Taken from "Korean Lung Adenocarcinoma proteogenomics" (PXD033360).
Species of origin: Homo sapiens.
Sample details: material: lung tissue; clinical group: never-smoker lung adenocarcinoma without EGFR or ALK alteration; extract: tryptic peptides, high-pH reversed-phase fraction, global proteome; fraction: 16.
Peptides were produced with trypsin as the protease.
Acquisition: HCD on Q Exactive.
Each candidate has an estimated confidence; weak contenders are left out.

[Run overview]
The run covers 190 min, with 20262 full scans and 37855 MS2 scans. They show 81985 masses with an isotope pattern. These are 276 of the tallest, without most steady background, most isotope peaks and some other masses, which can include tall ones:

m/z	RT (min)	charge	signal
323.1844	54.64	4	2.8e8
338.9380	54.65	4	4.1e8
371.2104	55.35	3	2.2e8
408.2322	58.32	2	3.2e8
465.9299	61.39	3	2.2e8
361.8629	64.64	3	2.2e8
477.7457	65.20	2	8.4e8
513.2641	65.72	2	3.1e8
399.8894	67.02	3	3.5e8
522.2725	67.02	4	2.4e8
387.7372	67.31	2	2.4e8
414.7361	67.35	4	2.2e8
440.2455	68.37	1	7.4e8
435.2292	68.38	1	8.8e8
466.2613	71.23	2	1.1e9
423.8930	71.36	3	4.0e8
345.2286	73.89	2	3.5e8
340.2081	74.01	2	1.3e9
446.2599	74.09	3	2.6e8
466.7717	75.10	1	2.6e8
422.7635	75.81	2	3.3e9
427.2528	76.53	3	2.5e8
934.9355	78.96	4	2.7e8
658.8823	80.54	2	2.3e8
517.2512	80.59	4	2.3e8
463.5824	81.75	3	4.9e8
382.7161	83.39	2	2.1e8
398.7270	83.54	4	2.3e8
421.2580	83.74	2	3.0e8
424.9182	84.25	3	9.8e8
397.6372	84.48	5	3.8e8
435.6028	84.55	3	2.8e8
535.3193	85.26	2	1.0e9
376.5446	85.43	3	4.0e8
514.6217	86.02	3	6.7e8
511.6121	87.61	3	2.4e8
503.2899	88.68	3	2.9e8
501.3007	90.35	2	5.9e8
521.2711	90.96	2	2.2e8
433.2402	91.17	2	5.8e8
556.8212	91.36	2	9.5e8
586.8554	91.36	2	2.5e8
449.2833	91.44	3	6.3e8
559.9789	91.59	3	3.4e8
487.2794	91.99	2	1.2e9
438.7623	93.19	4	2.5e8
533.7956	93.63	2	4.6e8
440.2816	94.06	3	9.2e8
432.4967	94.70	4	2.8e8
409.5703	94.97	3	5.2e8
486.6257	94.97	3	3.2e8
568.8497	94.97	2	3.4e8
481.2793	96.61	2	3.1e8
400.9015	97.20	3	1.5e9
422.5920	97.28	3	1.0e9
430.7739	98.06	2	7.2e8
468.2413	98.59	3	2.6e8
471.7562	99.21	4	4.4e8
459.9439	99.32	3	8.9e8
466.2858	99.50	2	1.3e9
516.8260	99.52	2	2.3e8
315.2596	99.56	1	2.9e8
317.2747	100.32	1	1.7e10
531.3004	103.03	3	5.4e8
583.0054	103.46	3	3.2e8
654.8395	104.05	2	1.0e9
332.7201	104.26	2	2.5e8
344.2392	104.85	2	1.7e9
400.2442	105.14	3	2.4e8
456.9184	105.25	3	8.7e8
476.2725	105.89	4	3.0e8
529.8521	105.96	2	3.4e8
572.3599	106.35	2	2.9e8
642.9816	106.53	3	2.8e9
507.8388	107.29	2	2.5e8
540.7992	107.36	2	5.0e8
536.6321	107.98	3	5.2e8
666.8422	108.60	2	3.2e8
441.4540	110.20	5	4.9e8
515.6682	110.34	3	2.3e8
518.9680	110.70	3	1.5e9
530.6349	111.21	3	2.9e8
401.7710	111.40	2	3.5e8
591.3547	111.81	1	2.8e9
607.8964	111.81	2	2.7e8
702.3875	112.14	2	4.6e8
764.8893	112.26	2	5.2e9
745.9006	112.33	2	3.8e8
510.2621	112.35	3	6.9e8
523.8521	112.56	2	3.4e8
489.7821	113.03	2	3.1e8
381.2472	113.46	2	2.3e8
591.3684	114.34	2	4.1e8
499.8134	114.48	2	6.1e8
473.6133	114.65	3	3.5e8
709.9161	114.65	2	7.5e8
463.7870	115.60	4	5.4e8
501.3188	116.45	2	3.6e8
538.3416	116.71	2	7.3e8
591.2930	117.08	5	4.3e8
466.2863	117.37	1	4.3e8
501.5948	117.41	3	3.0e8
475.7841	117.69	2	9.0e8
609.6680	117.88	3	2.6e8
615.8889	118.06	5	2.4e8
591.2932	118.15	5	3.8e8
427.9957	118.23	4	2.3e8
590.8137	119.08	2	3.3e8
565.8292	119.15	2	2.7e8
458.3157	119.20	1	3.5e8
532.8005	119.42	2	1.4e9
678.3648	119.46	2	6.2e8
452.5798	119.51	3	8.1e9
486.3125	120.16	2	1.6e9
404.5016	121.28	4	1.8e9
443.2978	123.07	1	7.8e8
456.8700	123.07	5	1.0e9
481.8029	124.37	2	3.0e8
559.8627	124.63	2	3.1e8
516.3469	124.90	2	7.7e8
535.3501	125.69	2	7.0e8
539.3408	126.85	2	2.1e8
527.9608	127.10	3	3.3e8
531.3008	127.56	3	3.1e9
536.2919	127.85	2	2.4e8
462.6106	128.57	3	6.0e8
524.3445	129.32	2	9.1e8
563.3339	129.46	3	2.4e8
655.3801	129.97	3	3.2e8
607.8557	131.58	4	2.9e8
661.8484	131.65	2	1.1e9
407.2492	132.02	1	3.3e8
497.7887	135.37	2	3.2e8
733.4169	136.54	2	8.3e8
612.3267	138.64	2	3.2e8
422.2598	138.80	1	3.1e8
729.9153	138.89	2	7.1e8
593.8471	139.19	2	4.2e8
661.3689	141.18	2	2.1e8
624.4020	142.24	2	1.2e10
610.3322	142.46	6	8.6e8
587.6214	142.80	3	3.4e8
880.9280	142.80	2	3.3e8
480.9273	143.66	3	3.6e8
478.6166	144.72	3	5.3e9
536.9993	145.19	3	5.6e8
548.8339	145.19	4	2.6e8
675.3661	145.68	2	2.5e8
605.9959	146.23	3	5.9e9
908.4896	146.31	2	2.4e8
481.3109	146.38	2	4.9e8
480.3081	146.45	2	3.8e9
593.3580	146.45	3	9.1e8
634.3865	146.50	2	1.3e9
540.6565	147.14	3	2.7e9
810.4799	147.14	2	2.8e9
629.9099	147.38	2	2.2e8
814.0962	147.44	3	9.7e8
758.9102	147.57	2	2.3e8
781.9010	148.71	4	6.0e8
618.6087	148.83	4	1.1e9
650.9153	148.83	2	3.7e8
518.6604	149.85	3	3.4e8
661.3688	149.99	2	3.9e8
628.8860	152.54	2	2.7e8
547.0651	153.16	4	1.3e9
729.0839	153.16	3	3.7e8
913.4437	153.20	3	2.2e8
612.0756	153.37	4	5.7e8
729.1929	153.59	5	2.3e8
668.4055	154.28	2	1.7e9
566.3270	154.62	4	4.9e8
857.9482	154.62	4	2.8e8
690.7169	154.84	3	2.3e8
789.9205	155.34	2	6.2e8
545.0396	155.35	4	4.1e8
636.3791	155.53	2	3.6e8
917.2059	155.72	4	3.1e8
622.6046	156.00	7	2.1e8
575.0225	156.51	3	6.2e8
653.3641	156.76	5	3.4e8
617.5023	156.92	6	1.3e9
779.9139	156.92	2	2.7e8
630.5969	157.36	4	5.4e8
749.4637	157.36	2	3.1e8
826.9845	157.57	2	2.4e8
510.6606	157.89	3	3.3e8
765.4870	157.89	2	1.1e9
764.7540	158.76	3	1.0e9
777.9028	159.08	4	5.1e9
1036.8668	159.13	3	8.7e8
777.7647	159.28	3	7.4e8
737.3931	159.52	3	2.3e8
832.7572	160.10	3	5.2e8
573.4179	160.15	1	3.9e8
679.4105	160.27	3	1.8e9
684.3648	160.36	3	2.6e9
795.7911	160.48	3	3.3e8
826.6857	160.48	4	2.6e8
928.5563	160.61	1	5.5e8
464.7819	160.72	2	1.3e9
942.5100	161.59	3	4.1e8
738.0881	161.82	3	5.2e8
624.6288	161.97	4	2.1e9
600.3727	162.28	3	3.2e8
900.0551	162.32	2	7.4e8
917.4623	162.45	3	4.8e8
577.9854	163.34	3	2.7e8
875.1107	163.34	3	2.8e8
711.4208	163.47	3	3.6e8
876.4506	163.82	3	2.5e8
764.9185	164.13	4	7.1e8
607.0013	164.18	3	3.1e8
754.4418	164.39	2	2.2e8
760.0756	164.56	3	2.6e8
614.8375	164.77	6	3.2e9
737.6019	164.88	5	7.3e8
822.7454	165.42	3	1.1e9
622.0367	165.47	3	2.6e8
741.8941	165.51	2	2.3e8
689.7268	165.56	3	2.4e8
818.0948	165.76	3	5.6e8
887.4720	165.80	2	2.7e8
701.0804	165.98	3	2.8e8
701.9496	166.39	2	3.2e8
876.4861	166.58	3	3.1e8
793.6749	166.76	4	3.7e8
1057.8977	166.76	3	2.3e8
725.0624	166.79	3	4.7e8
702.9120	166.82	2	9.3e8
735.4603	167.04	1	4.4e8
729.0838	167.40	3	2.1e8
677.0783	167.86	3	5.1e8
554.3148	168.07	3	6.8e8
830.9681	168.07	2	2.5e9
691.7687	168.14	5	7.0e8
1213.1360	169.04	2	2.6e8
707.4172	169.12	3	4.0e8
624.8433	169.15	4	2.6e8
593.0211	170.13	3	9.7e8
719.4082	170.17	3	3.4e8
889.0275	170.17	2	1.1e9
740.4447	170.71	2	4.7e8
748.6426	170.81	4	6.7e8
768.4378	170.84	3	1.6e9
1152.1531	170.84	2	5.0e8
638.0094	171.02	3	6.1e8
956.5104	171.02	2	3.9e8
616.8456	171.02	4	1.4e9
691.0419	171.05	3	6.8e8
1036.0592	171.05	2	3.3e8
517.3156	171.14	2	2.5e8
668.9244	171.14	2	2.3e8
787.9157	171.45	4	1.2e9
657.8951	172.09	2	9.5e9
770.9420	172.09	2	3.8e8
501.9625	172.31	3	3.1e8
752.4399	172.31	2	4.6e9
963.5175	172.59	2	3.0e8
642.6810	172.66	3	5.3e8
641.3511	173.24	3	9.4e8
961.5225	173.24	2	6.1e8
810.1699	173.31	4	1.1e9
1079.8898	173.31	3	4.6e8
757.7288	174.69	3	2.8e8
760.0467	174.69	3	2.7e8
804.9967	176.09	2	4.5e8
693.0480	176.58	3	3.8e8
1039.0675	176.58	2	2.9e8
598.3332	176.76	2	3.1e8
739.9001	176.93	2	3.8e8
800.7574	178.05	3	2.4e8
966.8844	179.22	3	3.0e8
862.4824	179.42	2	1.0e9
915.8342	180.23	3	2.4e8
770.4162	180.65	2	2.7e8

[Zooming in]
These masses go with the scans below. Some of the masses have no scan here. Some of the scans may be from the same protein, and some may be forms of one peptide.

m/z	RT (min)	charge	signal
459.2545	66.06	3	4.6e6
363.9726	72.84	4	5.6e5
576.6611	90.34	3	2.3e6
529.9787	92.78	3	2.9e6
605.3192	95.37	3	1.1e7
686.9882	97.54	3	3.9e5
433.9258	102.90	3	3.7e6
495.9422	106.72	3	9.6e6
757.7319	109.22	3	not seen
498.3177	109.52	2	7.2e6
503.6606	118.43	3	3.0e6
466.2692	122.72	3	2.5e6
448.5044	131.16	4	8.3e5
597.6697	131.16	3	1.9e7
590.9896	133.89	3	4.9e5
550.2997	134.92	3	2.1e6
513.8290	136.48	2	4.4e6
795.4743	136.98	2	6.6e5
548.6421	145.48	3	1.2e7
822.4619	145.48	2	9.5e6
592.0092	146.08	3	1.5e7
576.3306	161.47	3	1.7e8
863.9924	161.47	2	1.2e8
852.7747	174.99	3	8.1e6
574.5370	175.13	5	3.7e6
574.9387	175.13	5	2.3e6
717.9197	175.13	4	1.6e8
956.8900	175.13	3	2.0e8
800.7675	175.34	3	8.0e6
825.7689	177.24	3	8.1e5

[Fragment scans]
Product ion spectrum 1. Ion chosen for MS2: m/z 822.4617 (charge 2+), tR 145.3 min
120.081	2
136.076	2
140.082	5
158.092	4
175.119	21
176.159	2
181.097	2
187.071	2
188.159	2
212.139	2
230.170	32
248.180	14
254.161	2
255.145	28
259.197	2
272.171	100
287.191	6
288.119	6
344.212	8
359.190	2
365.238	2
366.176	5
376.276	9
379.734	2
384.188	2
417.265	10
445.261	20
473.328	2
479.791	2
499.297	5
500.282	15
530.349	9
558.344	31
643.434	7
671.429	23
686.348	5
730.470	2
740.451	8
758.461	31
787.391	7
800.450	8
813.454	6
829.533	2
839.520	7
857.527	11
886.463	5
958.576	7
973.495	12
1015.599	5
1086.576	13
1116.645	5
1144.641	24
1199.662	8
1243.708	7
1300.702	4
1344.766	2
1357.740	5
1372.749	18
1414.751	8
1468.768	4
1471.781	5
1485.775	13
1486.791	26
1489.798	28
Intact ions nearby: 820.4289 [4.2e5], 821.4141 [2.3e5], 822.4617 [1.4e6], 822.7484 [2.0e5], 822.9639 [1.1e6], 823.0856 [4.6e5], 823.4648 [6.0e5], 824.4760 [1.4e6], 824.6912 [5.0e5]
What each peak is: y1 +R (175.119) | y2 +P (272.171) | y4 +VE (500.282) | y6 +GE (686.348) | y7 +T (787.391) | y8 +V (886.463) | y9 +S (973.495) | y10 +L (1086.576) | y11 +L (1199.662) | y12 +T (1300.702) | y13 +G (1357.740) | b1 +(tmt)-G (287.191) | b2 +G (344.212) | b3 +T (445.261) | b4 +L (558.344) | b5 +L (671.429) | b6 +S (758.461) | b7 +V (857.527) | b8 +T (958.576) | b9 +G (1015.599) | b10 +E (1144.641) | b11 +V (1243.708) | b12 +E (1372.749) | y1-NH3 (158.092) | y2-H2O (254.161) | y2-NH3 (255.145) | y3-NH3 (384.188) | b6-H2O (740.451) | b7-H2O (839.520) | a1 (259.197) | a3 (417.265) | a4 (530.349) | a5 (643.434) | a6 (730.470) | a7 (829.533) | a10 (1116.645) | precursor-H2O(2+) (813.454) | internal GE (187.071) | internal TGE (288.119) | cleaved tag (230.170)
Possible sequences: {"(tmt)-GGTLLSVTGEVEPR": "99%"}

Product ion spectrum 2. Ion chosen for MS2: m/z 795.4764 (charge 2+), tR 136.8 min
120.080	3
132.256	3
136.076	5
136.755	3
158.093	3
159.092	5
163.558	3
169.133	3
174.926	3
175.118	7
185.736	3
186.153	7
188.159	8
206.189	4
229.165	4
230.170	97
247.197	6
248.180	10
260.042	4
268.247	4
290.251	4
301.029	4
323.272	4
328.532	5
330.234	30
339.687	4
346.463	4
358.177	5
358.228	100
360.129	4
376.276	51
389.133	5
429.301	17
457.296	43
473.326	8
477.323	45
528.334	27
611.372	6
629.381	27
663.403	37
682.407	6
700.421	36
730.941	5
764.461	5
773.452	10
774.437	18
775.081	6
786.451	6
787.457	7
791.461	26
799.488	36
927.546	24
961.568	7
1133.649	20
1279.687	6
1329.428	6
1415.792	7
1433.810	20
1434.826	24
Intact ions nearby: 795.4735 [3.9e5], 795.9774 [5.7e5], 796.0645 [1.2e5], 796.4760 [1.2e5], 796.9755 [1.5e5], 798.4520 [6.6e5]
What each peak is: y1 +K(tmt) (376.276) | y2 +T (477.323) | y3 +W (663.403) | y4 +Q (791.461) | y6 +AV (961.568) | y8 +AT (1133.649) | b1 +(tmt)-Q (358.228) | b2 +V (457.296) | b3 +A (528.334) | b4 +T (629.381) | b5 +A (700.421) | b6 +V (799.488) | b7 +Q (927.546) | y4-H2O (773.452) | y4-NH3 (774.437) | b4-H2O (611.372) | b5-H2O (682.407) | a1 (330.234) | a2 (429.301) | imm(W) (159.092) | cleaved tag (230.170)
Possible sequences: {"(tmt)-QVATAVQWTK(tmt)": "99%"}

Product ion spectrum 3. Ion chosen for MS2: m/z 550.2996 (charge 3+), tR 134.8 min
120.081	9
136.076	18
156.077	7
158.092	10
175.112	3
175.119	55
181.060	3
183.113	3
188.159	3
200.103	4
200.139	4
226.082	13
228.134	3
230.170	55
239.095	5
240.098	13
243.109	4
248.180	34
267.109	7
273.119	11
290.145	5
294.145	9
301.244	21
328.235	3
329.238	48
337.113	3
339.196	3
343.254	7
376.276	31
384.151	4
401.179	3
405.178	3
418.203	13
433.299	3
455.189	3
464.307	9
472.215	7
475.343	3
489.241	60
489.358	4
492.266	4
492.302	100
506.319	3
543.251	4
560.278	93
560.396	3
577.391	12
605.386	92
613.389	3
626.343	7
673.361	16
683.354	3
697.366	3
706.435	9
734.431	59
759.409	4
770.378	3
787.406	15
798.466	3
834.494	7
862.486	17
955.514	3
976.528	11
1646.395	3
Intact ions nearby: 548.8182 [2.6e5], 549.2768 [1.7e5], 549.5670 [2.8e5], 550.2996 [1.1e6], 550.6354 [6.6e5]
What each peak is: y1 +R (175.119) | y2 +D (290.145) | y3 +Q (418.203) | y4 +A (489.241) | y5 +A (560.278) | y6 +L (673.361) | y7 +N (787.406) | b1 +(tmt)-V (329.238) | b2 +Y (492.302) | b3 +L (605.386) | b4 +E (734.431) | b5 +Q (862.486) | b6 +N (976.528) | y1-NH3 (158.092) | y2-NH3 (273.119) | y3-NH3 (401.179) | y4-NH3 (472.215) | y5-NH3 (543.251) | y7-NH3 (770.378) | a1 (301.244) | a2 (464.307) | a3 (577.391) | a4 (706.435) | a5 (834.494) | internal AQ (200.103) | internal NL-CO (200.139) | internal NL (228.134) | internal QN (243.109) | imm(Y) (136.076) | cleaved tag (230.170)
Possible sequences: {"(tmt)-VYLEQNLAAQDR": "99%"}

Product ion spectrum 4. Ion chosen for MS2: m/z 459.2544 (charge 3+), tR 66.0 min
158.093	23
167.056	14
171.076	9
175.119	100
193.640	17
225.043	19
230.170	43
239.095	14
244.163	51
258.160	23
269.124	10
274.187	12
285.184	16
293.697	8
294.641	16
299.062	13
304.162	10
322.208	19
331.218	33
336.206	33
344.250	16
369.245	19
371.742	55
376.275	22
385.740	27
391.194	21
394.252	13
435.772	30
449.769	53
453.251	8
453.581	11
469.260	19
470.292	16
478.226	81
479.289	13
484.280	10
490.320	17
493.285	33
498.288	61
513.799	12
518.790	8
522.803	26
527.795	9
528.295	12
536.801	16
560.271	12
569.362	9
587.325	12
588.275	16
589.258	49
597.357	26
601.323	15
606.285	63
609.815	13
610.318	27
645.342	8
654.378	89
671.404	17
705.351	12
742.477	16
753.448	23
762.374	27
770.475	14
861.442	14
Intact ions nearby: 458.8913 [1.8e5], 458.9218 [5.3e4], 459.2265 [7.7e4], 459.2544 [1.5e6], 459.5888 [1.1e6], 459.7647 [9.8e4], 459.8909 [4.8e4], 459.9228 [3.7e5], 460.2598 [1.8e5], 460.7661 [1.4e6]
What each peak is: y1 +R (175.119) | y2 +E (304.162) | y3 +S (391.194) | y4 +S (478.226) | y5 +Q (606.285) | y6 +V (705.351) | y7 +G (762.374) | y8 +V (861.442) | b1(2+) +(tmt)-R (193.640) | b2(2+) +E (258.160) | b4 +VG (671.404) | b4(2+) (336.206) | b5 +V (770.475) | b5(2+) (385.740) | b6(2+) +Q (449.769) | b7(2+) +S (493.285) | b8(2+) +S (536.801) | b9(2+) +E (601.323) | y1-NH3 (158.093) | y5-H2O (588.275) | y5-NH3 (589.258) | y5-H2O(2+) (294.641) | b2-NH3 (498.288) | b3-NH3 (597.357) | b4-NH3 (654.378) | b5-NH3 (753.448) | b7-H2O(2+) (484.280) | b8-H2O(2+) (527.795) | a5 (742.477) | precursor-H2O(3+) (453.251) | precursor-NH3(3+) (453.581) | cleaved tag (230.170)
Possible sequences: {"(tmt)-REVGVQSSER": "99%"}

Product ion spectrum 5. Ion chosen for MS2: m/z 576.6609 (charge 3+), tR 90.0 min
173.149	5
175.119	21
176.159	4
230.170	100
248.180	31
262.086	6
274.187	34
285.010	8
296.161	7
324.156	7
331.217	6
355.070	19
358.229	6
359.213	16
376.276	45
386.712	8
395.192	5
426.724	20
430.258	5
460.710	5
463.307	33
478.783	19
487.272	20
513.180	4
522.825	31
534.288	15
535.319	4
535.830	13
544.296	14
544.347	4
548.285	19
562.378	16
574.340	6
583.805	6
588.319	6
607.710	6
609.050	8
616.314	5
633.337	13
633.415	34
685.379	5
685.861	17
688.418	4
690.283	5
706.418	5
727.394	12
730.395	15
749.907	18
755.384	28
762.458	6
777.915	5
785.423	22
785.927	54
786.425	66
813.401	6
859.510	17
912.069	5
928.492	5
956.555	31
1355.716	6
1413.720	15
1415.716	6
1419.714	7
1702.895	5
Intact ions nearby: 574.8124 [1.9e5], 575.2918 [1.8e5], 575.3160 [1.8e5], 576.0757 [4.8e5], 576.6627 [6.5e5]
What each peak is: y1 +K(tmt) (376.276) | y2 +S (463.307) | y3 +V (562.378) | y4 +A (633.415) | y5 +E (762.458) | y6 +P (859.510) | y6(2+) (430.258) | y7 +P (956.555) | y7(2+) (478.783) | y10(2+) +QER (685.379) | b1 +(tmt)-E (359.213) | b2 +Q (487.272) | b3 +E (616.314) | b4(2+) +R (386.712) | b7(2+) +PPE (548.285) | b8(2+) +A (583.805) | b9(2+) +V (633.337) | b4-NH3 (755.384) | b5-NH3(2+) (426.724) | a1 (331.217) | a3 (588.319) | internal PPE (324.156) | internal PPEA (395.192) | cleaved tag (230.170)
Possible sequences: {"(tmt)-EQERPPEAVSK(tmt)": "99%"}

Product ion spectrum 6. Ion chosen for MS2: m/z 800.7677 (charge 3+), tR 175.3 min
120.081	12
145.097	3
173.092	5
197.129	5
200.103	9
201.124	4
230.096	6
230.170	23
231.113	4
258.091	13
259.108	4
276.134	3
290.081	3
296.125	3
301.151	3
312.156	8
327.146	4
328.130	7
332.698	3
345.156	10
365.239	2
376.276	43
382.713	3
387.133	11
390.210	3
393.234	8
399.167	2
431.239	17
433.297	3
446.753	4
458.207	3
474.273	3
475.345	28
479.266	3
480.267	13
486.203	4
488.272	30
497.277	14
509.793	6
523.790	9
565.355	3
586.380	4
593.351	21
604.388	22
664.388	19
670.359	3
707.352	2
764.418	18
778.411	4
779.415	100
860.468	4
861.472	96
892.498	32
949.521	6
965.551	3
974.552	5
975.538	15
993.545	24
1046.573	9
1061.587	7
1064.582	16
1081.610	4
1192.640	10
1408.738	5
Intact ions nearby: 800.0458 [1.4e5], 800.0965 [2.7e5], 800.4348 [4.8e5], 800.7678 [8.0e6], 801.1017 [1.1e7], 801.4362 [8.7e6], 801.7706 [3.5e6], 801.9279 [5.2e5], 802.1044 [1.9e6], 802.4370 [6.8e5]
What each peak is: y1 +K(tmt) (376.276) | y2 +V (475.345) | y3 +E (604.388) | y4 +C(cam) (764.418) | y4(2+) (382.713) | y5 +P (861.472) | y5(2+) (431.239) | y6 +L (974.552) | y7 +S (1061.587) | b1 +(tmt)-Y (393.234) | b2 +S (480.267) | b3 +L (593.351) | b4 +A (664.388) | b5 +D (779.415) | b6 +L (892.498) | b7 +T (993.545) | b8 +A (1064.582) | b9 +Q (1192.640) | y3-H2O (586.380) | y6-NH3(2+) (479.266) | b7-H2O (975.538) | b8-H2O (1046.573) | b11-H2O (1408.738) | a1 (365.239) | a3 (565.355) | a7 (965.551) | internal TA-CO (145.097) | internal TA (173.092) | internal AQ (200.103) | internal SL (201.124) | internal PC(cam)-CO (230.096) | internal PC(cam) (258.091) | internal QF (276.134) | internal C(cam)E (290.081) | internal TAQ (301.151) | internal PC(cam)E (387.133) | internal SLPC(cam) (458.207) | internal PC(cam)EV (486.203) | imm(F) (120.081) | cleaved tag (230.170)
Possible sequences: {"(tmt)-YSLADLTAQFSLPC(cam)EVK(tmt)": "99%"}

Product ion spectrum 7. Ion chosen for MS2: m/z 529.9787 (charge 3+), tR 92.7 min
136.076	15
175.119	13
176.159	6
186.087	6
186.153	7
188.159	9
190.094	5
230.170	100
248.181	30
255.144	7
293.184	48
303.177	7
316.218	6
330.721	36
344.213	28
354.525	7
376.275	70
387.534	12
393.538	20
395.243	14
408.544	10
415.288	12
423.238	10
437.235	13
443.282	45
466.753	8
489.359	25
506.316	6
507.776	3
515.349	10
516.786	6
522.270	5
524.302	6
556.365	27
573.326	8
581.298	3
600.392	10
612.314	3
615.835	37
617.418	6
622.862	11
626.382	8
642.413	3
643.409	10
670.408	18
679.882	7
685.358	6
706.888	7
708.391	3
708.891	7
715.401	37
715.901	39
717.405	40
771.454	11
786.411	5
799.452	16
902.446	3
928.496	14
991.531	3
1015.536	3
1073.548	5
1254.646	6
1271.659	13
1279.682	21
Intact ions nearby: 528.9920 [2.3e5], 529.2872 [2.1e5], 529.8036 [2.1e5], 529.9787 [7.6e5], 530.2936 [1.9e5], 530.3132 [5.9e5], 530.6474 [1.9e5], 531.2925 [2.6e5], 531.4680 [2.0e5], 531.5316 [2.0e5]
What each peak is: y1 +K(tmt) (376.275) | y3(2+) +QR (330.721) | y4(2+) +E (395.243) | y6(2+) +NE (516.786) | y7(2+) +L (573.326) | y8(2+) +V (622.862) | b1 +(tmt)-N (344.213) | b2 +V (443.282) | b3 +L (556.365) | b4 +N (670.408) | b5 +E (799.452) | b6 +E (928.496) | y2-NH3 (515.349) | y3-NH3 (643.409) | y6-NH3 (1015.536) | y6-H2O(2+) (507.776) | a1 (316.218) | a2 (415.288) | a4 (642.413) | a5 (771.454) | precursor-NH3(3+) (524.302) | cleaved tag (230.170)
Possible sequences: {"(tmt)-NVLNEEQRK(tmt)": "99%"}

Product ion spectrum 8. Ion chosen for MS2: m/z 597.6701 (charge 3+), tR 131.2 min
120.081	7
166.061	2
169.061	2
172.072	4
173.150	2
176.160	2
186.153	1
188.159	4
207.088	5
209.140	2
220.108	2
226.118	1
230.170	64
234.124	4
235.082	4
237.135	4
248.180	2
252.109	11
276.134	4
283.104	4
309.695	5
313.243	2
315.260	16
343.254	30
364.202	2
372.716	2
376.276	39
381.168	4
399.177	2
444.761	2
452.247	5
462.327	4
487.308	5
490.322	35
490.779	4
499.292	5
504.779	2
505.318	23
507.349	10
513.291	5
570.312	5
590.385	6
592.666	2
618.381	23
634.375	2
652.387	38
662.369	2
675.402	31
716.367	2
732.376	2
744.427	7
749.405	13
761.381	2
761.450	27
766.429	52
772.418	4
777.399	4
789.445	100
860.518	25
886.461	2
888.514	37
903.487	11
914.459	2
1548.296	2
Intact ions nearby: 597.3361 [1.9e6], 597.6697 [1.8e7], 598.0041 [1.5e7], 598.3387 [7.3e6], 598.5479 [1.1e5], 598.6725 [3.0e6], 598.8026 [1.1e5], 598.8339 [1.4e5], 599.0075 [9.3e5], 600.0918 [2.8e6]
What each peak is: y1 +K(tmt) (376.276) | y2 +E (505.318) | y3 +F (652.387) | y4 +N (766.429) | y5 +H (903.487) | y5(2+) (452.247) | b1 +(tmt)-I (343.254) | b2 +F (490.322) | b3 +Q (618.381) | b4 +G (675.402) | b5 +N (789.445) | b6 +V (888.514) | b7(2+) +H (513.291) | b8(2+) +N (570.312) | y2-H2O (487.308) | y3-H2O (634.375) | y4-NH3 (749.405) | y5-NH3 (886.461) | y10-NH3(2+) (716.367) | b5-NH3 (772.418) | b7-NH3(2+) (504.779) | a1 (315.260) | a2 (462.327) | a3 (590.385) | a5 (761.450) | a6 (860.518) | internal GN (172.072) | internal VH-CO (209.140) | internal VH (237.135) | internal HN (252.109) | internal FQ (276.134) | internal HNF (399.177) | imm(F) (120.081) | cleaved tag (230.170)
Possible sequences: {"(tmt)-IFQGNVHNFEK(tmt)": "99%"}

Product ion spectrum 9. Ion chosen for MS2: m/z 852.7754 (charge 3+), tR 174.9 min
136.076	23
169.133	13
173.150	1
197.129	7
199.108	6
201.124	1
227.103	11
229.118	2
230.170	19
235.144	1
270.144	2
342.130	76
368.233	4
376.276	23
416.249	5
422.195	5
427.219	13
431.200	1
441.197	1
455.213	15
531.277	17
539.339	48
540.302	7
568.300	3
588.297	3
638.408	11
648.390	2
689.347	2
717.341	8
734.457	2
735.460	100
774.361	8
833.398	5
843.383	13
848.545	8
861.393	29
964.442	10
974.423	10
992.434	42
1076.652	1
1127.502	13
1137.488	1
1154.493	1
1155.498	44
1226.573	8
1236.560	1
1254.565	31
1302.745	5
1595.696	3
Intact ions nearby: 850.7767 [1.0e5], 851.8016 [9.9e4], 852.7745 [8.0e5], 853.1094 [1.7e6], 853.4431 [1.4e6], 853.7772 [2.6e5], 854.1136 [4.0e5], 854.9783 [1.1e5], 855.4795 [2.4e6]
What each peak is: y1 +K(tmt) (376.276) | y2 +Y (539.339) | y3 +V (638.408) | y4 +P (735.460) | y4(2+) (368.233) | y5 +L (848.545) | y7 +DL (1076.652) | y9 +PE (1302.745) | b1 +(tmt)-W (416.249) | b2 +D (531.277) | b3 +G (588.297) | b4 +E (717.341) | b5 +G (774.361) | b6 +S (861.393) | b7 +M (992.434) | b8 +Y (1155.498) | b9 +V (1254.565) | b12 +PED (1595.696) | b6-H2O (843.383) | b7-H2O (974.423) | b8-H2O (1137.488) | b9-H2O (1236.560) | a4 (689.347) | a6 (833.398) | a7 (964.442) | a8 (1127.502) | a9 (1226.573) | internal VP-CO (169.133) | internal VP (197.129) | internal PE-CO (199.108) | internal DL-CO (201.124) | internal PE (227.103) | internal DL (229.118) | internal PED (342.130) | internal VPED (441.197) | internal PEDL (455.213) | internal PEDLL (568.300) | imm(Y) (136.076) | cleaved tag (230.170)
Possible sequences: {"(tmt)-WDGEGSMYVPEDLLPVYK(tmt)": "99%"}

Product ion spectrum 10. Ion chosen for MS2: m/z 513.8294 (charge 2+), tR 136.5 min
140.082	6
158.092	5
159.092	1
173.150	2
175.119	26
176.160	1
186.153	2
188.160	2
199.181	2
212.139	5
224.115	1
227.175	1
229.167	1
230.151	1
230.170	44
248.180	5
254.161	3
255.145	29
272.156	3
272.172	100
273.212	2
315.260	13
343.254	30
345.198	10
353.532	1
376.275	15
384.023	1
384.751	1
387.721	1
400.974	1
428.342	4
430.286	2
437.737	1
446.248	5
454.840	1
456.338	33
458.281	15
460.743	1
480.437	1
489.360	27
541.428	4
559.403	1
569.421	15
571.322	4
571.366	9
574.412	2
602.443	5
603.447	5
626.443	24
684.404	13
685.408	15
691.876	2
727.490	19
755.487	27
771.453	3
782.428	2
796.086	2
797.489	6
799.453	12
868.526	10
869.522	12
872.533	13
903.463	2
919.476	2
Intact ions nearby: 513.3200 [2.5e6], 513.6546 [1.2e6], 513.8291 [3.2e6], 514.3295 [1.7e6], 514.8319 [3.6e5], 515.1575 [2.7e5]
What each peak is: y1 +R (175.119) | y2 +P (272.172) | y5 +IGE (571.322) | y6 +L (684.404) | b1 +(tmt)-L (343.254) | b2 +L (456.338) | b3 +I (569.421) | b4 +G (626.443) | b5 +E (755.487) | y1-NH3 (158.092) | y2-H2O (254.161) | y2-NH3 (255.145) | a1 (315.260) | a2 (428.342) | a3 (541.428) | a5 (727.490) | internal LI-CO (199.181) | internal LI (227.175) | cleaved tag (230.170)
Possible sequences: {"(tmt)-LLIGEPR": "99%"}
Probable second peptide in the scan: (tmt)-DLLNNHILK(tmt) [z=3] - y1 (376.275) | b2 (458.281) | y2 (489.360) | b3 (571.366) | y3 (602.443) | b4 (685.408) | b5 (799.453)

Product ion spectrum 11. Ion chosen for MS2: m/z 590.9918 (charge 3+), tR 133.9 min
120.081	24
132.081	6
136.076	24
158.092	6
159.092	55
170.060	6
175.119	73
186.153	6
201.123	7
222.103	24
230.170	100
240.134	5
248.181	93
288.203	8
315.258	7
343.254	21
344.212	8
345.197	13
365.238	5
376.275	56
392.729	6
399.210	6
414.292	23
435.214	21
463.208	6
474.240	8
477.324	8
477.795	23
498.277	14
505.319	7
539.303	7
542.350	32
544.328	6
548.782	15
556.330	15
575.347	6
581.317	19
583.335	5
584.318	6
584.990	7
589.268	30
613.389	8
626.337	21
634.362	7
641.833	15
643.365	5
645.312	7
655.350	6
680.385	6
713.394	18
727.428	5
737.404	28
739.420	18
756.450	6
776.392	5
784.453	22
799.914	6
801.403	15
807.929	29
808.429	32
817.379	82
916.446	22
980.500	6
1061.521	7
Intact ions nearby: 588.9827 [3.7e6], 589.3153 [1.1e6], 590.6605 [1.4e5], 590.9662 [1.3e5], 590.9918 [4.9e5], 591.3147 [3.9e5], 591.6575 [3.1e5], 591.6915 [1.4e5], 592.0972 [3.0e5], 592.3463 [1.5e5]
What each peak is: y1 +R (175.119) | y4 +PQR (556.330) | y5 +S (643.365) | y6 +L (756.450) | y8(2+) +VV (477.795) | b2 +(tmt)-ED (474.240) | b3 +D (589.268) | b5 +LD (817.379) | b6 +V (916.446) | y1-NH3 (158.092) | y4-NH3 (539.303) | y5-NH3 (626.337) | y6-NH3 (739.420) | y10-NH3(2+) (583.335) | precursor-H2O(3+) (584.990) | cleaved tag (230.170)
Possible sequences: {"(tmt)-EDDLDVVLSPQRR": "98%"}

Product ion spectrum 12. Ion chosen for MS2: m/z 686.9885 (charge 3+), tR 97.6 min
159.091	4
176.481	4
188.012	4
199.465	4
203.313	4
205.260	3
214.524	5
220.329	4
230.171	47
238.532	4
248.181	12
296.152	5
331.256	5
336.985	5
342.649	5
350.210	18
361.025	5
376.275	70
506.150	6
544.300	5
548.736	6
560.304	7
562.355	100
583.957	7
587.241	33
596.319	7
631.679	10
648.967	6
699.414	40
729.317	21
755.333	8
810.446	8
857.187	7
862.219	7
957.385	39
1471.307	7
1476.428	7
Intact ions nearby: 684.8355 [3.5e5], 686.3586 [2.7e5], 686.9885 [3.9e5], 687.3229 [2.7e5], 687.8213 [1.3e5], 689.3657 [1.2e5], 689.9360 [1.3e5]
What each peak is: y1 +K(tmt) (376.275) | y2 +W (562.355) | y3 +H (699.414) | y3(2+) (350.210) | b5 (587.241) | b6(2+) +P (342.649) | b7 +A (755.333) | b9 +SD (957.385) | y4-NH3 (810.446) | imm(W) (159.091) | cleaved tag (230.171)
Possible sequences: {"(ac)-ADSRDPASDQM(ox)QHWK(tmt)": "99%"}

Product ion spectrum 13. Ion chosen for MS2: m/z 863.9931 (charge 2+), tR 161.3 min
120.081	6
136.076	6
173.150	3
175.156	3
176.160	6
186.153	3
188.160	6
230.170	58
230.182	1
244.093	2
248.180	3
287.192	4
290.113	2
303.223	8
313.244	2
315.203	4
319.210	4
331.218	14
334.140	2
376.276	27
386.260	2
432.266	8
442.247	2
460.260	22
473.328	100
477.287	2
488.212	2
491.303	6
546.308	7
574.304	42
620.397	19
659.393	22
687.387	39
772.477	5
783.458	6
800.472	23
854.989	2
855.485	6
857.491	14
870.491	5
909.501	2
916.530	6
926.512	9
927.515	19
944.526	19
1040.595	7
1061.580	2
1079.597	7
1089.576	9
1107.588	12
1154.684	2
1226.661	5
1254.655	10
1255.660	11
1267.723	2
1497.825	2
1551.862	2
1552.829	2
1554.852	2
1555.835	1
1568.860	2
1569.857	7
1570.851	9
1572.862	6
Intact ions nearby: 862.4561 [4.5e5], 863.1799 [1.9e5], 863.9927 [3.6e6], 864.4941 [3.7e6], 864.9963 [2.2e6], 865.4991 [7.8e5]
What each peak is: y1 +K(tmt) (376.276) | y2 +P (473.328) | y3 +F (620.397) | y4 +Y (783.458) | y5 +S (870.491) | y6 +G (927.515) | y7 +L (1040.595) | y9 +NL (1267.723) | b1 +(tmt)-T (331.218) | b2 +E (460.260) | b3 +N (574.304) | b4 +L (687.387) | b5 +L (800.472) | b6 +G (857.491) | b7 +S (944.526) | b8 +Y (1107.588) | b9 +F (1254.655) | y6-H2O (909.501) | b2-H2O (442.247) | b7-H2O (926.512) | b8-H2O (1089.576) | a1 (303.223) | a2 (432.266) | a3 (546.308) | a4 (659.393) | a5 (772.477) | a7 (916.530) | a8 (1079.597) | a9 (1226.661) | precursor-H2O(2+) (854.989) | precursor-NH3(2+) (855.485) | internal EN (244.093) | imm(F) (120.081) | imm(Y) (136.076) | cleaved tag (230.170) | b9 13C (1255.660)
Possible sequences: {"(tmt)-TENLLGSYFPK(tmt)": "99%"}

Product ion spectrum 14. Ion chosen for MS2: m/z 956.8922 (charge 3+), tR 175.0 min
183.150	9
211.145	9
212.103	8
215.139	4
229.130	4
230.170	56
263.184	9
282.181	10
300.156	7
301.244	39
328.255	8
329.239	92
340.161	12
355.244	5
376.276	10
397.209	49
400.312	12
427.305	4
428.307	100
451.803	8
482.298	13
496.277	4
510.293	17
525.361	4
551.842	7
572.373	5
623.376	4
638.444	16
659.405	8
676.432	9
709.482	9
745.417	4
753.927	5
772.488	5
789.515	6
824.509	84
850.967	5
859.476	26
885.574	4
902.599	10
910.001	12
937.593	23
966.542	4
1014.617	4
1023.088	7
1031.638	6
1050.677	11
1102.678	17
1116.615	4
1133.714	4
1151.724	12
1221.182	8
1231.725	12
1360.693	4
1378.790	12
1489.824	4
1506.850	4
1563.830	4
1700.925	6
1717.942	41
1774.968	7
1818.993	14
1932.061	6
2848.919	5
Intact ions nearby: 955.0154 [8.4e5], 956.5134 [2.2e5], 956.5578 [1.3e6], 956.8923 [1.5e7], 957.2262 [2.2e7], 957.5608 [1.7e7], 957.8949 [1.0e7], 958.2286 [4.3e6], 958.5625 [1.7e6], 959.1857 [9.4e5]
What each peak is: y1 +K(tmt) (376.276) | y4 +SGR (676.432) | y5 +L (789.515) | y6 +L (902.599) | y6(2+) (451.803) | y7 +E (1031.638) | y8 +A (1102.678) | y8(2+) (551.842) | y9 +E (1231.725) | y10 +F (1378.790) | y11 +Q (1506.850) | y11(2+) (753.927) | y13 +PN (1717.942) | y13(2+) (859.476) | y14 +T (1818.993) | y14(2+) (910.001) | y15 +I (1932.061) | y15(2+) (966.542) | y16(2+) +I (1023.088) | y20(2+) (1221.182) | b1 +(tmt)-V (329.239) | b2 +V (428.307) | b3 +P (525.361) | b4 +L (638.444) | b5 +A (709.482) | b6 +D (824.509) | b7 +I (937.593) | b8 +I (1050.677) | b9 +T (1151.724) | y3-NH3 (572.373) | y4-NH3 (659.405) | y5-NH3 (772.488) | y6-NH3 (885.574) | y7-NH3 (1014.617) | y11-NH3 (1489.824) | y11-NH3(2+) (745.417) | y13-NH3 (1700.925) | y13-NH3(2+) (850.967) | b9-H2O (1133.714) | a1 (301.244) | a2 (400.312) | internal PL-CO (183.150) | internal PL (211.145) | internal PN (212.103) | internal IT (215.139) | internal PLA (282.181) | internal LAD (300.156) | internal PNQ (340.161) | internal PLAD (397.209) | internal PLADI (510.293) | internal PLADII (623.376) | cleaved tag (230.170)
Possible sequences: {"(tmt)-VVPLADIITPNQFEAELLSGRK(tmt)": "99%"}

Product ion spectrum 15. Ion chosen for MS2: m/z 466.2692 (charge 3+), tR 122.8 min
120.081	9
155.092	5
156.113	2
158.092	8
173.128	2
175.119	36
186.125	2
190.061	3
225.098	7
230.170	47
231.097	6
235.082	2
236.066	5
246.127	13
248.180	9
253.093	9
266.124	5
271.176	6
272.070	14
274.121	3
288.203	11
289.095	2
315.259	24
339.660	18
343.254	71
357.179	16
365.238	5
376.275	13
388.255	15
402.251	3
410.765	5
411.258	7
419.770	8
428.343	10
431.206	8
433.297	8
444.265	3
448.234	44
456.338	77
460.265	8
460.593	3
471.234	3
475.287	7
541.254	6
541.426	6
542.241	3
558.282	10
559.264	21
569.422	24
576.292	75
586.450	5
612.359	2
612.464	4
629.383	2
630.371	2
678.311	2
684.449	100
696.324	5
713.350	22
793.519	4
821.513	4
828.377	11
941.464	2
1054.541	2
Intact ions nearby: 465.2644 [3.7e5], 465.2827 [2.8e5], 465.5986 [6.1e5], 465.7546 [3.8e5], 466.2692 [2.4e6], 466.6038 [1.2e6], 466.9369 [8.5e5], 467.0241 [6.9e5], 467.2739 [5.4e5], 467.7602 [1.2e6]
What each peak is: y1 +R (175.119) | y2 +L (288.203) | y3 +C(cam) (448.234) | y4 +Q (576.292) | y5 +H (713.350) | y5(2+) (357.179) | y6 +D (828.377) | y7 +L (941.464) | y7(2+) (471.234) | y8 +L (1054.541) | b1 +(tmt)-L (343.254) | b2 +L (456.338) | b3 +L (569.422) | b4 +D (684.449) | b5 +H (821.513) | b5(2+) (411.258) | b6(2+) +Q (475.287) | y1-NH3 (158.092) | y2-NH3 (271.176) | y3-NH3 (431.206) | y4-H2O (558.282) | y4-NH3 (559.264) | y5-NH3 (696.324) | b5-H2O(2+) (402.251) | a1 (315.259) | a2 (428.343) | a3 (541.426) | precursor-H2O(3+) (460.265) | precursor-NH3(3+) (460.593) | internal DH-CO (225.098) | internal C(cam)L-CO (246.127) | internal DH (253.093) | internal HQ (266.124) | internal C(cam)L (274.121) | internal QC(cam) (289.095) | cleaved tag (230.170)
Possible sequences: {"(tmt)-LLLDHQC(cam)LR": "99%"}

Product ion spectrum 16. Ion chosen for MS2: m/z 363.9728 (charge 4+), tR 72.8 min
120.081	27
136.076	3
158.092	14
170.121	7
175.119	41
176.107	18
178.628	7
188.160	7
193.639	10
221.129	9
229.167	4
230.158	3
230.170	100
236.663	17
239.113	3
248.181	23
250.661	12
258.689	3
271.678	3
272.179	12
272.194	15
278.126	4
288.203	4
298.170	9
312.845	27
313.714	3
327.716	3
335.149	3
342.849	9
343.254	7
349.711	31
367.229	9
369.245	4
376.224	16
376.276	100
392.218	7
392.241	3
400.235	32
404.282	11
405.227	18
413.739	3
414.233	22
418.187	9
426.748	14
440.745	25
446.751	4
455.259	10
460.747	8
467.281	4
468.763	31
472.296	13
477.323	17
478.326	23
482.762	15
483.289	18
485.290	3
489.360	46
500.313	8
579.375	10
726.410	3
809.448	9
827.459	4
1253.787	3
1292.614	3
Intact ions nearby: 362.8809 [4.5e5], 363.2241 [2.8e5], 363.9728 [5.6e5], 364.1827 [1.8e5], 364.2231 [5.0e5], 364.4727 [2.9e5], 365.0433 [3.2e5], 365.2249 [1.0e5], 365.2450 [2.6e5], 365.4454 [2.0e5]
What each peak is: y1 +K(tmt) (376.276) | y2 +L (489.360) | y3(2+) +H (313.714) | b1(2+) +(tmt)-R (193.639) | b2 +N (500.313) | b2(2+) (250.661) | b4 +PQ(deam) (726.410) | b5 +T (827.459) | b5(2+) (414.233) | b6(2+) +H (482.762) | b2-NH3 (483.289) | b5-H2O (809.448) | b5-H2O(2+) (405.227) | cleaved tag (230.170)
Possible sequences: {"(tmt)-RNPQ(deam)THLK(tmt)": "98%"}

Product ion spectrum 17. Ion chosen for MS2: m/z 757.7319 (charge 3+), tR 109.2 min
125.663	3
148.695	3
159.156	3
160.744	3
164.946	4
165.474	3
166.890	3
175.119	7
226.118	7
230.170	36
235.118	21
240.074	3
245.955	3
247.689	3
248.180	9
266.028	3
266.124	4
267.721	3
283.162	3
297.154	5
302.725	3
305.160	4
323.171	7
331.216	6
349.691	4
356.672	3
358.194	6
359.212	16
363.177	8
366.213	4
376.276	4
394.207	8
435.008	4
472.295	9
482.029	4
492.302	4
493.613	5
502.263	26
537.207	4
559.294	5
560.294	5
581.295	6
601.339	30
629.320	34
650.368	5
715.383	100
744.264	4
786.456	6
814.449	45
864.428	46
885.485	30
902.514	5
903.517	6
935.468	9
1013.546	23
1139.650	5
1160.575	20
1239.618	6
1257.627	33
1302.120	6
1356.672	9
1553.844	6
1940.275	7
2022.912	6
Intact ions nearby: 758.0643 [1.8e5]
What each peak is: y1 +R (175.119) | y4 +PTE (502.263) | y7 +PHQ (864.428) | y8 +A (935.468) | y10 +PQ (1160.575) | y11 +P (1257.627) | y11(2+) (629.320) | b1 +(tmt)-E (359.212) | b2 +L (472.295) | b3 +E (601.339) | b4 +N (715.383) | b5 +V (814.449) | b6 +A (885.485) | b7 +Q (1013.546) | y11-H2O (1239.618) | a1 (331.216) | a5 (786.456) | internal QP (226.118) | internal PH (235.118) | internal HQ (266.124) | internal AQP (297.154) | internal QPP (323.171) | internal PHQ (363.177) | internal AQPP (394.207) | cleaved tag (230.170)
Possible sequences: {"(tmt)-ELENVAQPPQAPHQPTER via the M+1 peak": "99%"}

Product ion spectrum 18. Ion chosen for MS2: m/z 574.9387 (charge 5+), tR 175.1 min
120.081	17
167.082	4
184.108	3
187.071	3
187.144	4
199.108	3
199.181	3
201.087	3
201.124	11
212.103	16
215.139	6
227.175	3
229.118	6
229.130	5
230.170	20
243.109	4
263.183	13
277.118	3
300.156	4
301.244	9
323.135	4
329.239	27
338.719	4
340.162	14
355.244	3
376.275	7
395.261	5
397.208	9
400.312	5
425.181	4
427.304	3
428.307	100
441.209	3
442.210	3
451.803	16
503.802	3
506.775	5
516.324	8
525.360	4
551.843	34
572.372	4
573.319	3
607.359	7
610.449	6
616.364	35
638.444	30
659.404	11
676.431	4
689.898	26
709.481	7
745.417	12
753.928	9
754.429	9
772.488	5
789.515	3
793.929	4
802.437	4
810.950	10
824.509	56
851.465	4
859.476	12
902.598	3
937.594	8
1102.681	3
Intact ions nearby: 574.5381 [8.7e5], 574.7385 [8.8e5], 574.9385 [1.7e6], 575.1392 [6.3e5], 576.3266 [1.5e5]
What each peak is: y1 +K(tmt) (376.275) | y4 +SGR (676.431) | y4(2+) (338.719) | y5 +L (789.515) | y5(2+) (395.261) | y6 +L (902.598) | y6(2+) (451.803) | y7(2+) +E (516.324) | y8 +A (1102.681) | y8(2+) (551.843) | y9(2+) +E (616.364) | y10(2+) +F (689.898) | y11(2+) +Q (753.928) | y12(2+) +N (810.950) | y13(2+) +P (859.476) | y13(3+) (573.319) | b1 +(tmt)-V (329.239) | b2 +V (428.307) | b3 +P (525.360) | b4 +L (638.444) | b5 +A (709.481) | b6 +D (824.509) | b7 +I (937.594) | y3-NH3 (572.372) | y4-NH3 (659.404) | y5-NH3 (772.488) | y9-H2O(2+) (607.359) | y11-NH3(2+) (745.417) | y12-NH3(2+) (802.437) | a1 (301.244) | a2 (400.312) | a4 (610.449) | internal PN-CO (184.108) | internal AD (187.071) | internal IT-CO (187.144) | internal TP (199.108) | internal II-CO (199.181) | internal EA (201.087) | internal LS (201.124) | internal PN (212.103) | internal IT (215.139) | internal II (227.175) | internal DI (229.118) | internal NQ (243.109) | internal FE (277.118) | internal LAD (300.156) | internal PNQ (340.162) | internal PLAD (397.208) | internal TPNQ (441.209) | imm(F) (120.081) | cleaved tag (230.170) | y11(2+) 13C (754.429)
Possible sequences: {"(tmt)-VVPLADIITPNQFEAELLSGRK(tmt) via the M+2 peak": "99%"}

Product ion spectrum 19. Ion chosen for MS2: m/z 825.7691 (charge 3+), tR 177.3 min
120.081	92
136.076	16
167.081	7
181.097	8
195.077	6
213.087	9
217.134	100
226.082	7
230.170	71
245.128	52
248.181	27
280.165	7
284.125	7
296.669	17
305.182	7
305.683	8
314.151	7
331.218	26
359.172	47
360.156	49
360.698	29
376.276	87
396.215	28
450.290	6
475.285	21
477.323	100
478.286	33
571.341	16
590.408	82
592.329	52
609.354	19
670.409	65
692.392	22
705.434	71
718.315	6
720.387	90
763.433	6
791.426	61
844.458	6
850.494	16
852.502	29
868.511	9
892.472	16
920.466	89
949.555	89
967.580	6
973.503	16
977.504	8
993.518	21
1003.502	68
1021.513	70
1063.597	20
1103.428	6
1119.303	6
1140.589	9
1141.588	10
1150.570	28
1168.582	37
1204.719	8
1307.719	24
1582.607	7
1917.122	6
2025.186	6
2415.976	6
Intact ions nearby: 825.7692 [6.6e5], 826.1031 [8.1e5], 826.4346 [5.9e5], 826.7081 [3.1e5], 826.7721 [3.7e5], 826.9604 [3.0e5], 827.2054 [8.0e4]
What each peak is: y1 +K(tmt) (376.276) | y2 +T (477.323) | y3 +L (590.408) | y4 +D (705.434) | y5 +F (852.502) | y6 +P (949.555) | y6(2+) (475.285) | y7 +N (1063.597) | y9 +PF (1307.719) | b1 +(tmt)-T (331.218) | b2 +F (478.286) | b3 +N (592.329) | b4 +Q (720.387) | b5 +A (791.426) | b6 +E (920.466) | b7 +T (1021.513) | b8 +F (1168.582) | b7-H2O (1003.502) | b8-H2O (1150.570) | a2 (450.290) | a4 (692.392) | a5 (763.433) | a6 (892.472) | a7 (993.518) | a8 (1140.589) | internal FP-CO (217.134) | internal FP (245.128) | internal PFN (359.172) | internal PFD (360.156) | internal PFNPFD (718.315) | imm(F) (120.081) | cleaved tag (230.170) | a8 13C (1141.588)
Possible sequences: {"(tmt)-TFNQAETFPFNPFDLTK(tmt)": "99%"}

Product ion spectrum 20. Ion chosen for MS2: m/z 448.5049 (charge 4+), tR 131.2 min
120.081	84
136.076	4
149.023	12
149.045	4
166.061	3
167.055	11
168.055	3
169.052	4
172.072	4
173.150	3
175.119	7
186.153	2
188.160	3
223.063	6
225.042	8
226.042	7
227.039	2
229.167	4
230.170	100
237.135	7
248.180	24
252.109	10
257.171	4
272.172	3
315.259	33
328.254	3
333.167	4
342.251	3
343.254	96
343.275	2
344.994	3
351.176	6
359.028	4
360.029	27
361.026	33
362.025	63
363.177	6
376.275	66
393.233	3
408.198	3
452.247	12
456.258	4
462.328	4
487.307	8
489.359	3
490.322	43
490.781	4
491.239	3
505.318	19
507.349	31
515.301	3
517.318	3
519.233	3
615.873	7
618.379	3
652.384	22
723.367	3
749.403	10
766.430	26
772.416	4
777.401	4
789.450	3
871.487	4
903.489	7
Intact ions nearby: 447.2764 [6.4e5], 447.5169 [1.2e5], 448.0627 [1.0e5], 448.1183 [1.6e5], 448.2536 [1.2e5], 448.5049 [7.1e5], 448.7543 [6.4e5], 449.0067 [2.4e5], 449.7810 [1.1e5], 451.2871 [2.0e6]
The same neutral mass as scan 8, at another charge and at about the same time. Recurring here: scan 8's b3, b5, y1, y2, y3, y4, y5 and y5(2+).
What each peak is: y1 +K(tmt) (376.275) | y2 +E (505.318) | y3 +F (652.384) | y4 +N (766.430) | y5 +H (903.489) | y5(2+) (452.247) | b1 +(tmt)-I (343.254) | b2 +F (490.322) | b3 +Q (618.379) | b5 +GN (789.450) | y2-H2O (487.307) | y4-NH3 (749.403) | b5-NH3 (772.416) | b6-NH3 (871.487) | a1 (315.259) | a2 (462.328) | internal GN (172.072) | internal VH (237.135) | internal HN (252.109) | internal NVH (351.176) | internal GNVH (408.198) | imm(F) (120.081) | cleaved tag (230.170)
Possible sequences: {"(tmt)-IFQGNVHNFEK(tmt)": "99%"}

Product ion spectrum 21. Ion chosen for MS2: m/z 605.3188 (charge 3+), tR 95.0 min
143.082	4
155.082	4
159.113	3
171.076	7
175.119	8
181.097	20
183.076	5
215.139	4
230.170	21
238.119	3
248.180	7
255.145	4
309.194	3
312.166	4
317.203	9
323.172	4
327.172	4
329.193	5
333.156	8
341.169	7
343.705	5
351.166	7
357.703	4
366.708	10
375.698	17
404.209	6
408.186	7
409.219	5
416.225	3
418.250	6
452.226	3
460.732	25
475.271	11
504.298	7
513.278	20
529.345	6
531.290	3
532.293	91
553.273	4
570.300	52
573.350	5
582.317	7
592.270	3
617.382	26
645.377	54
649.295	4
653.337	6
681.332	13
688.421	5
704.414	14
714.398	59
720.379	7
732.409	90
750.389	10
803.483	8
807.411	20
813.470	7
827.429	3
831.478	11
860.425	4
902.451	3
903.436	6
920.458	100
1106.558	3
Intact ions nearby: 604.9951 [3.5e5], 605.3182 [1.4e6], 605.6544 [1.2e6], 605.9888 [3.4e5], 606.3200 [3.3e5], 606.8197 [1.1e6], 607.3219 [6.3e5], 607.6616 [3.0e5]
What each peak is: nothing assigned
Possible sequences: unassigned

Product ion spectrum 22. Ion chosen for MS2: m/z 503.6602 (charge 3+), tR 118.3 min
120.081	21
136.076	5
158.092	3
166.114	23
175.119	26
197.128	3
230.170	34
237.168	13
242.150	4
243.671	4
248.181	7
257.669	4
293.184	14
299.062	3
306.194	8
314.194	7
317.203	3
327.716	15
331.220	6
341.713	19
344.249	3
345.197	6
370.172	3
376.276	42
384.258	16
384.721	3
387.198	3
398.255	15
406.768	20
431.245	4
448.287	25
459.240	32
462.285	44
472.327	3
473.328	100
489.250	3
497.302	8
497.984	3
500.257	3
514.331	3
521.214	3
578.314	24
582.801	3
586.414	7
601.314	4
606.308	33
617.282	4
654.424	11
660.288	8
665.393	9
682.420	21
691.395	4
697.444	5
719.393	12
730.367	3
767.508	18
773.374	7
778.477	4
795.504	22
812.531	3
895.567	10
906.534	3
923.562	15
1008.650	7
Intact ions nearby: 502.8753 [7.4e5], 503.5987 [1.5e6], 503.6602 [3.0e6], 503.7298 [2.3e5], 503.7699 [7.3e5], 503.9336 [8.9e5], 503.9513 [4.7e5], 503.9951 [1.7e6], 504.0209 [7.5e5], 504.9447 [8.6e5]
What each peak is: y1 +K(tmt) (376.276) | y2 +P (473.328) | y2(2+) (237.168) | y3 +L (586.414) | b3 +(tmt)-RGA (514.331) | b3(2+) (257.669) | b4(2+) +P (306.194) | b5 +A (682.420) | b5(2+) (341.713) | b6 +L (795.504) | b6(2+) (398.255) | b7 +Q (923.562) | b7(2+) (462.285) | y4-NH3 (697.444) | b3-NH3 (497.302) | b5-NH3 (665.393) | b6-NH3 (778.477) | b7-NH3 (906.534) | a5 (654.424) | a6 (767.508) | a7 (895.567) | precursor-NH3(3+) (497.984) | internal LQ (242.150) | cleaved tag (230.170)
Possible sequences: {"(tmt)-RGAPALQLPK(tmt)": "99%"}

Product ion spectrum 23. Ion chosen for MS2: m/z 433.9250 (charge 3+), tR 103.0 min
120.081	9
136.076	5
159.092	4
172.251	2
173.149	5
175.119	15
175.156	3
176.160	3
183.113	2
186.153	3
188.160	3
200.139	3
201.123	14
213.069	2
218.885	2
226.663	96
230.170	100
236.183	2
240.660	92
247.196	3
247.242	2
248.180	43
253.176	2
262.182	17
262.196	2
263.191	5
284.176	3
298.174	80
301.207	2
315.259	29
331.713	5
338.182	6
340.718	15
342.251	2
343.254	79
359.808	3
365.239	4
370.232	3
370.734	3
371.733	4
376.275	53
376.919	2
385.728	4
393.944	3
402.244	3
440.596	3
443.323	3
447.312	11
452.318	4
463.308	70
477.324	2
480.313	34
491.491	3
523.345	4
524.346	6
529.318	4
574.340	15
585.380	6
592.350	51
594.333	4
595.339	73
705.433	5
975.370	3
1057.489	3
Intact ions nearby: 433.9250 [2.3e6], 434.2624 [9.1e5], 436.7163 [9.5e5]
What each peak is: y1 +K(tmt) (376.275) | y2 +S (463.308) | y3 +E (592.350) | y4 +I (705.433) | b1 +(tmt)-L (343.254) | b2 +H (480.313) | b2(2+) (240.660) | b3 +D (595.339) | b3(2+) (298.174) | y3-H2O (574.340) | a1 (315.259) | a2 (452.318) | cleaved tag (230.170)
Possible sequences: {"(tmt)-LHDIESK(tmt)": "90%"}

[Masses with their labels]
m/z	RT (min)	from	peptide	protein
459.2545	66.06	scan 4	(tmt)-REVGVQSSER	NSRP1
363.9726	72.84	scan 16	(tmt)-RNPQ(deam)THLK(tmt)	CAT
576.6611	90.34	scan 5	(tmt)-EQERPPEAVSK(tmt)	NSRP1
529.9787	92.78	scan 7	(tmt)-NVLNEEQRK(tmt)	CAT
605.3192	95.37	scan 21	unassigned	-
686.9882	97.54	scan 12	(ac)-ADSRDPASDQM(ox)QHWK(tmt)	CAT
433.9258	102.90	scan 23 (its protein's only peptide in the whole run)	(tmt)-LHDIESK(tmt)	NOS3 (rests on one peptide)
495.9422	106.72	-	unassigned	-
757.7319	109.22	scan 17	(tmt)-ELENVAQPPQAPHQPTER via the M+1 peak	SVIL
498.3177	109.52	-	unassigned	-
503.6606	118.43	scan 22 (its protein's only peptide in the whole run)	(tmt)-RGAPALQLPK(tmt)	FOXK1 (rests on one peptide)
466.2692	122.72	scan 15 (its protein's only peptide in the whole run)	(tmt)-LLLDHQC(cam)LR	HERPUD1 (rests on one peptide)
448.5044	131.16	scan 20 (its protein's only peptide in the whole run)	(tmt)-IFQGNVHNFEK(tmt)	SNRNP40 (rests on one peptide)
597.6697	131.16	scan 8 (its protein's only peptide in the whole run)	(tmt)-IFQGNVHNFEK(tmt)	SNRNP40 (rests on one peptide)
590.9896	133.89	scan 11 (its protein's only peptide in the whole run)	(tmt)-EDDLDVVLSPQRR	EIF4ENIF1 (rests on one peptide)
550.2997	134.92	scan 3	(tmt)-VYLEQNLAAQDR	PTPN23
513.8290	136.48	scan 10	(tmt)-LLIGEPR	CSTF2T
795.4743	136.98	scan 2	(tmt)-QVATAVQWTK(tmt)	ITGA5
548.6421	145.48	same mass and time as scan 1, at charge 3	(tmt)-GGTLLSVTGEVEPR	CSTF2T (or a close relative)
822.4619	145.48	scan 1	(tmt)-GGTLLSVTGEVEPR	CSTF2T (or a close relative)
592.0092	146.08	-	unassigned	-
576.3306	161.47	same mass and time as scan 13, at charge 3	(tmt)-TENLLGSYFPK(tmt)	PSME1
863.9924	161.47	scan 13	(tmt)-TENLLGSYFPK(tmt)	PSME1
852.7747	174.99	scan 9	(tmt)-WDGEGSMYVPEDLLPVYK(tmt)	PDXK
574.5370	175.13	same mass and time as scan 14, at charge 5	(tmt)-VVPLADIITPNQFEAELLSGRK(tmt)	PDXK
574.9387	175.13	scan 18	(tmt)-VVPLADIITPNQFEAELLSGRK(tmt) via the M+2 peak	PDXK
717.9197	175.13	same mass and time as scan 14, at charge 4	(tmt)-VVPLADIITPNQFEAELLSGRK(tmt)	PDXK
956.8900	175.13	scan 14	(tmt)-VVPLADIITPNQFEAELLSGRK(tmt)	PDXK
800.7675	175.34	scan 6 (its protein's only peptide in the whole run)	(tmt)-YSLADLTAQFSLPC(cam)EVK(tmt)	THEMIS2 (rests on one peptide)
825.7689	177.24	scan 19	(tmt)-TFNQAETFPFNPFDLTK(tmt)	CAT

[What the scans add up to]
- Scans 1 and 10: 2 peptides of Cleavage stimulation factor subunit 2 tau variant (CSTF2T, Q9H0L4). These scans cover residues 339-352 and 390-396 of its 616 residues. 1 of the peptides could also come from a close relative.
- Scans 4 and 5: 2 peptides of Nuclear speckle splicing regulatory protein 1 (NSRP1, Q9H0G5). These scans cover residues 440-449 and 512-522 of its 558 residues.
- Scans 7, 12, 16 and 19: 4 peptides of Catalase (CAT, P04040). These scans cover residues 2-16, 170-177, 285-301 and 449-457 of its 527 residues.
- Scans 9, 14 and 18: 2 peptides of Pyridoxal kinase (PDXK, O00764). These scans cover residues 120-137 and 140-161 of its 312 residues.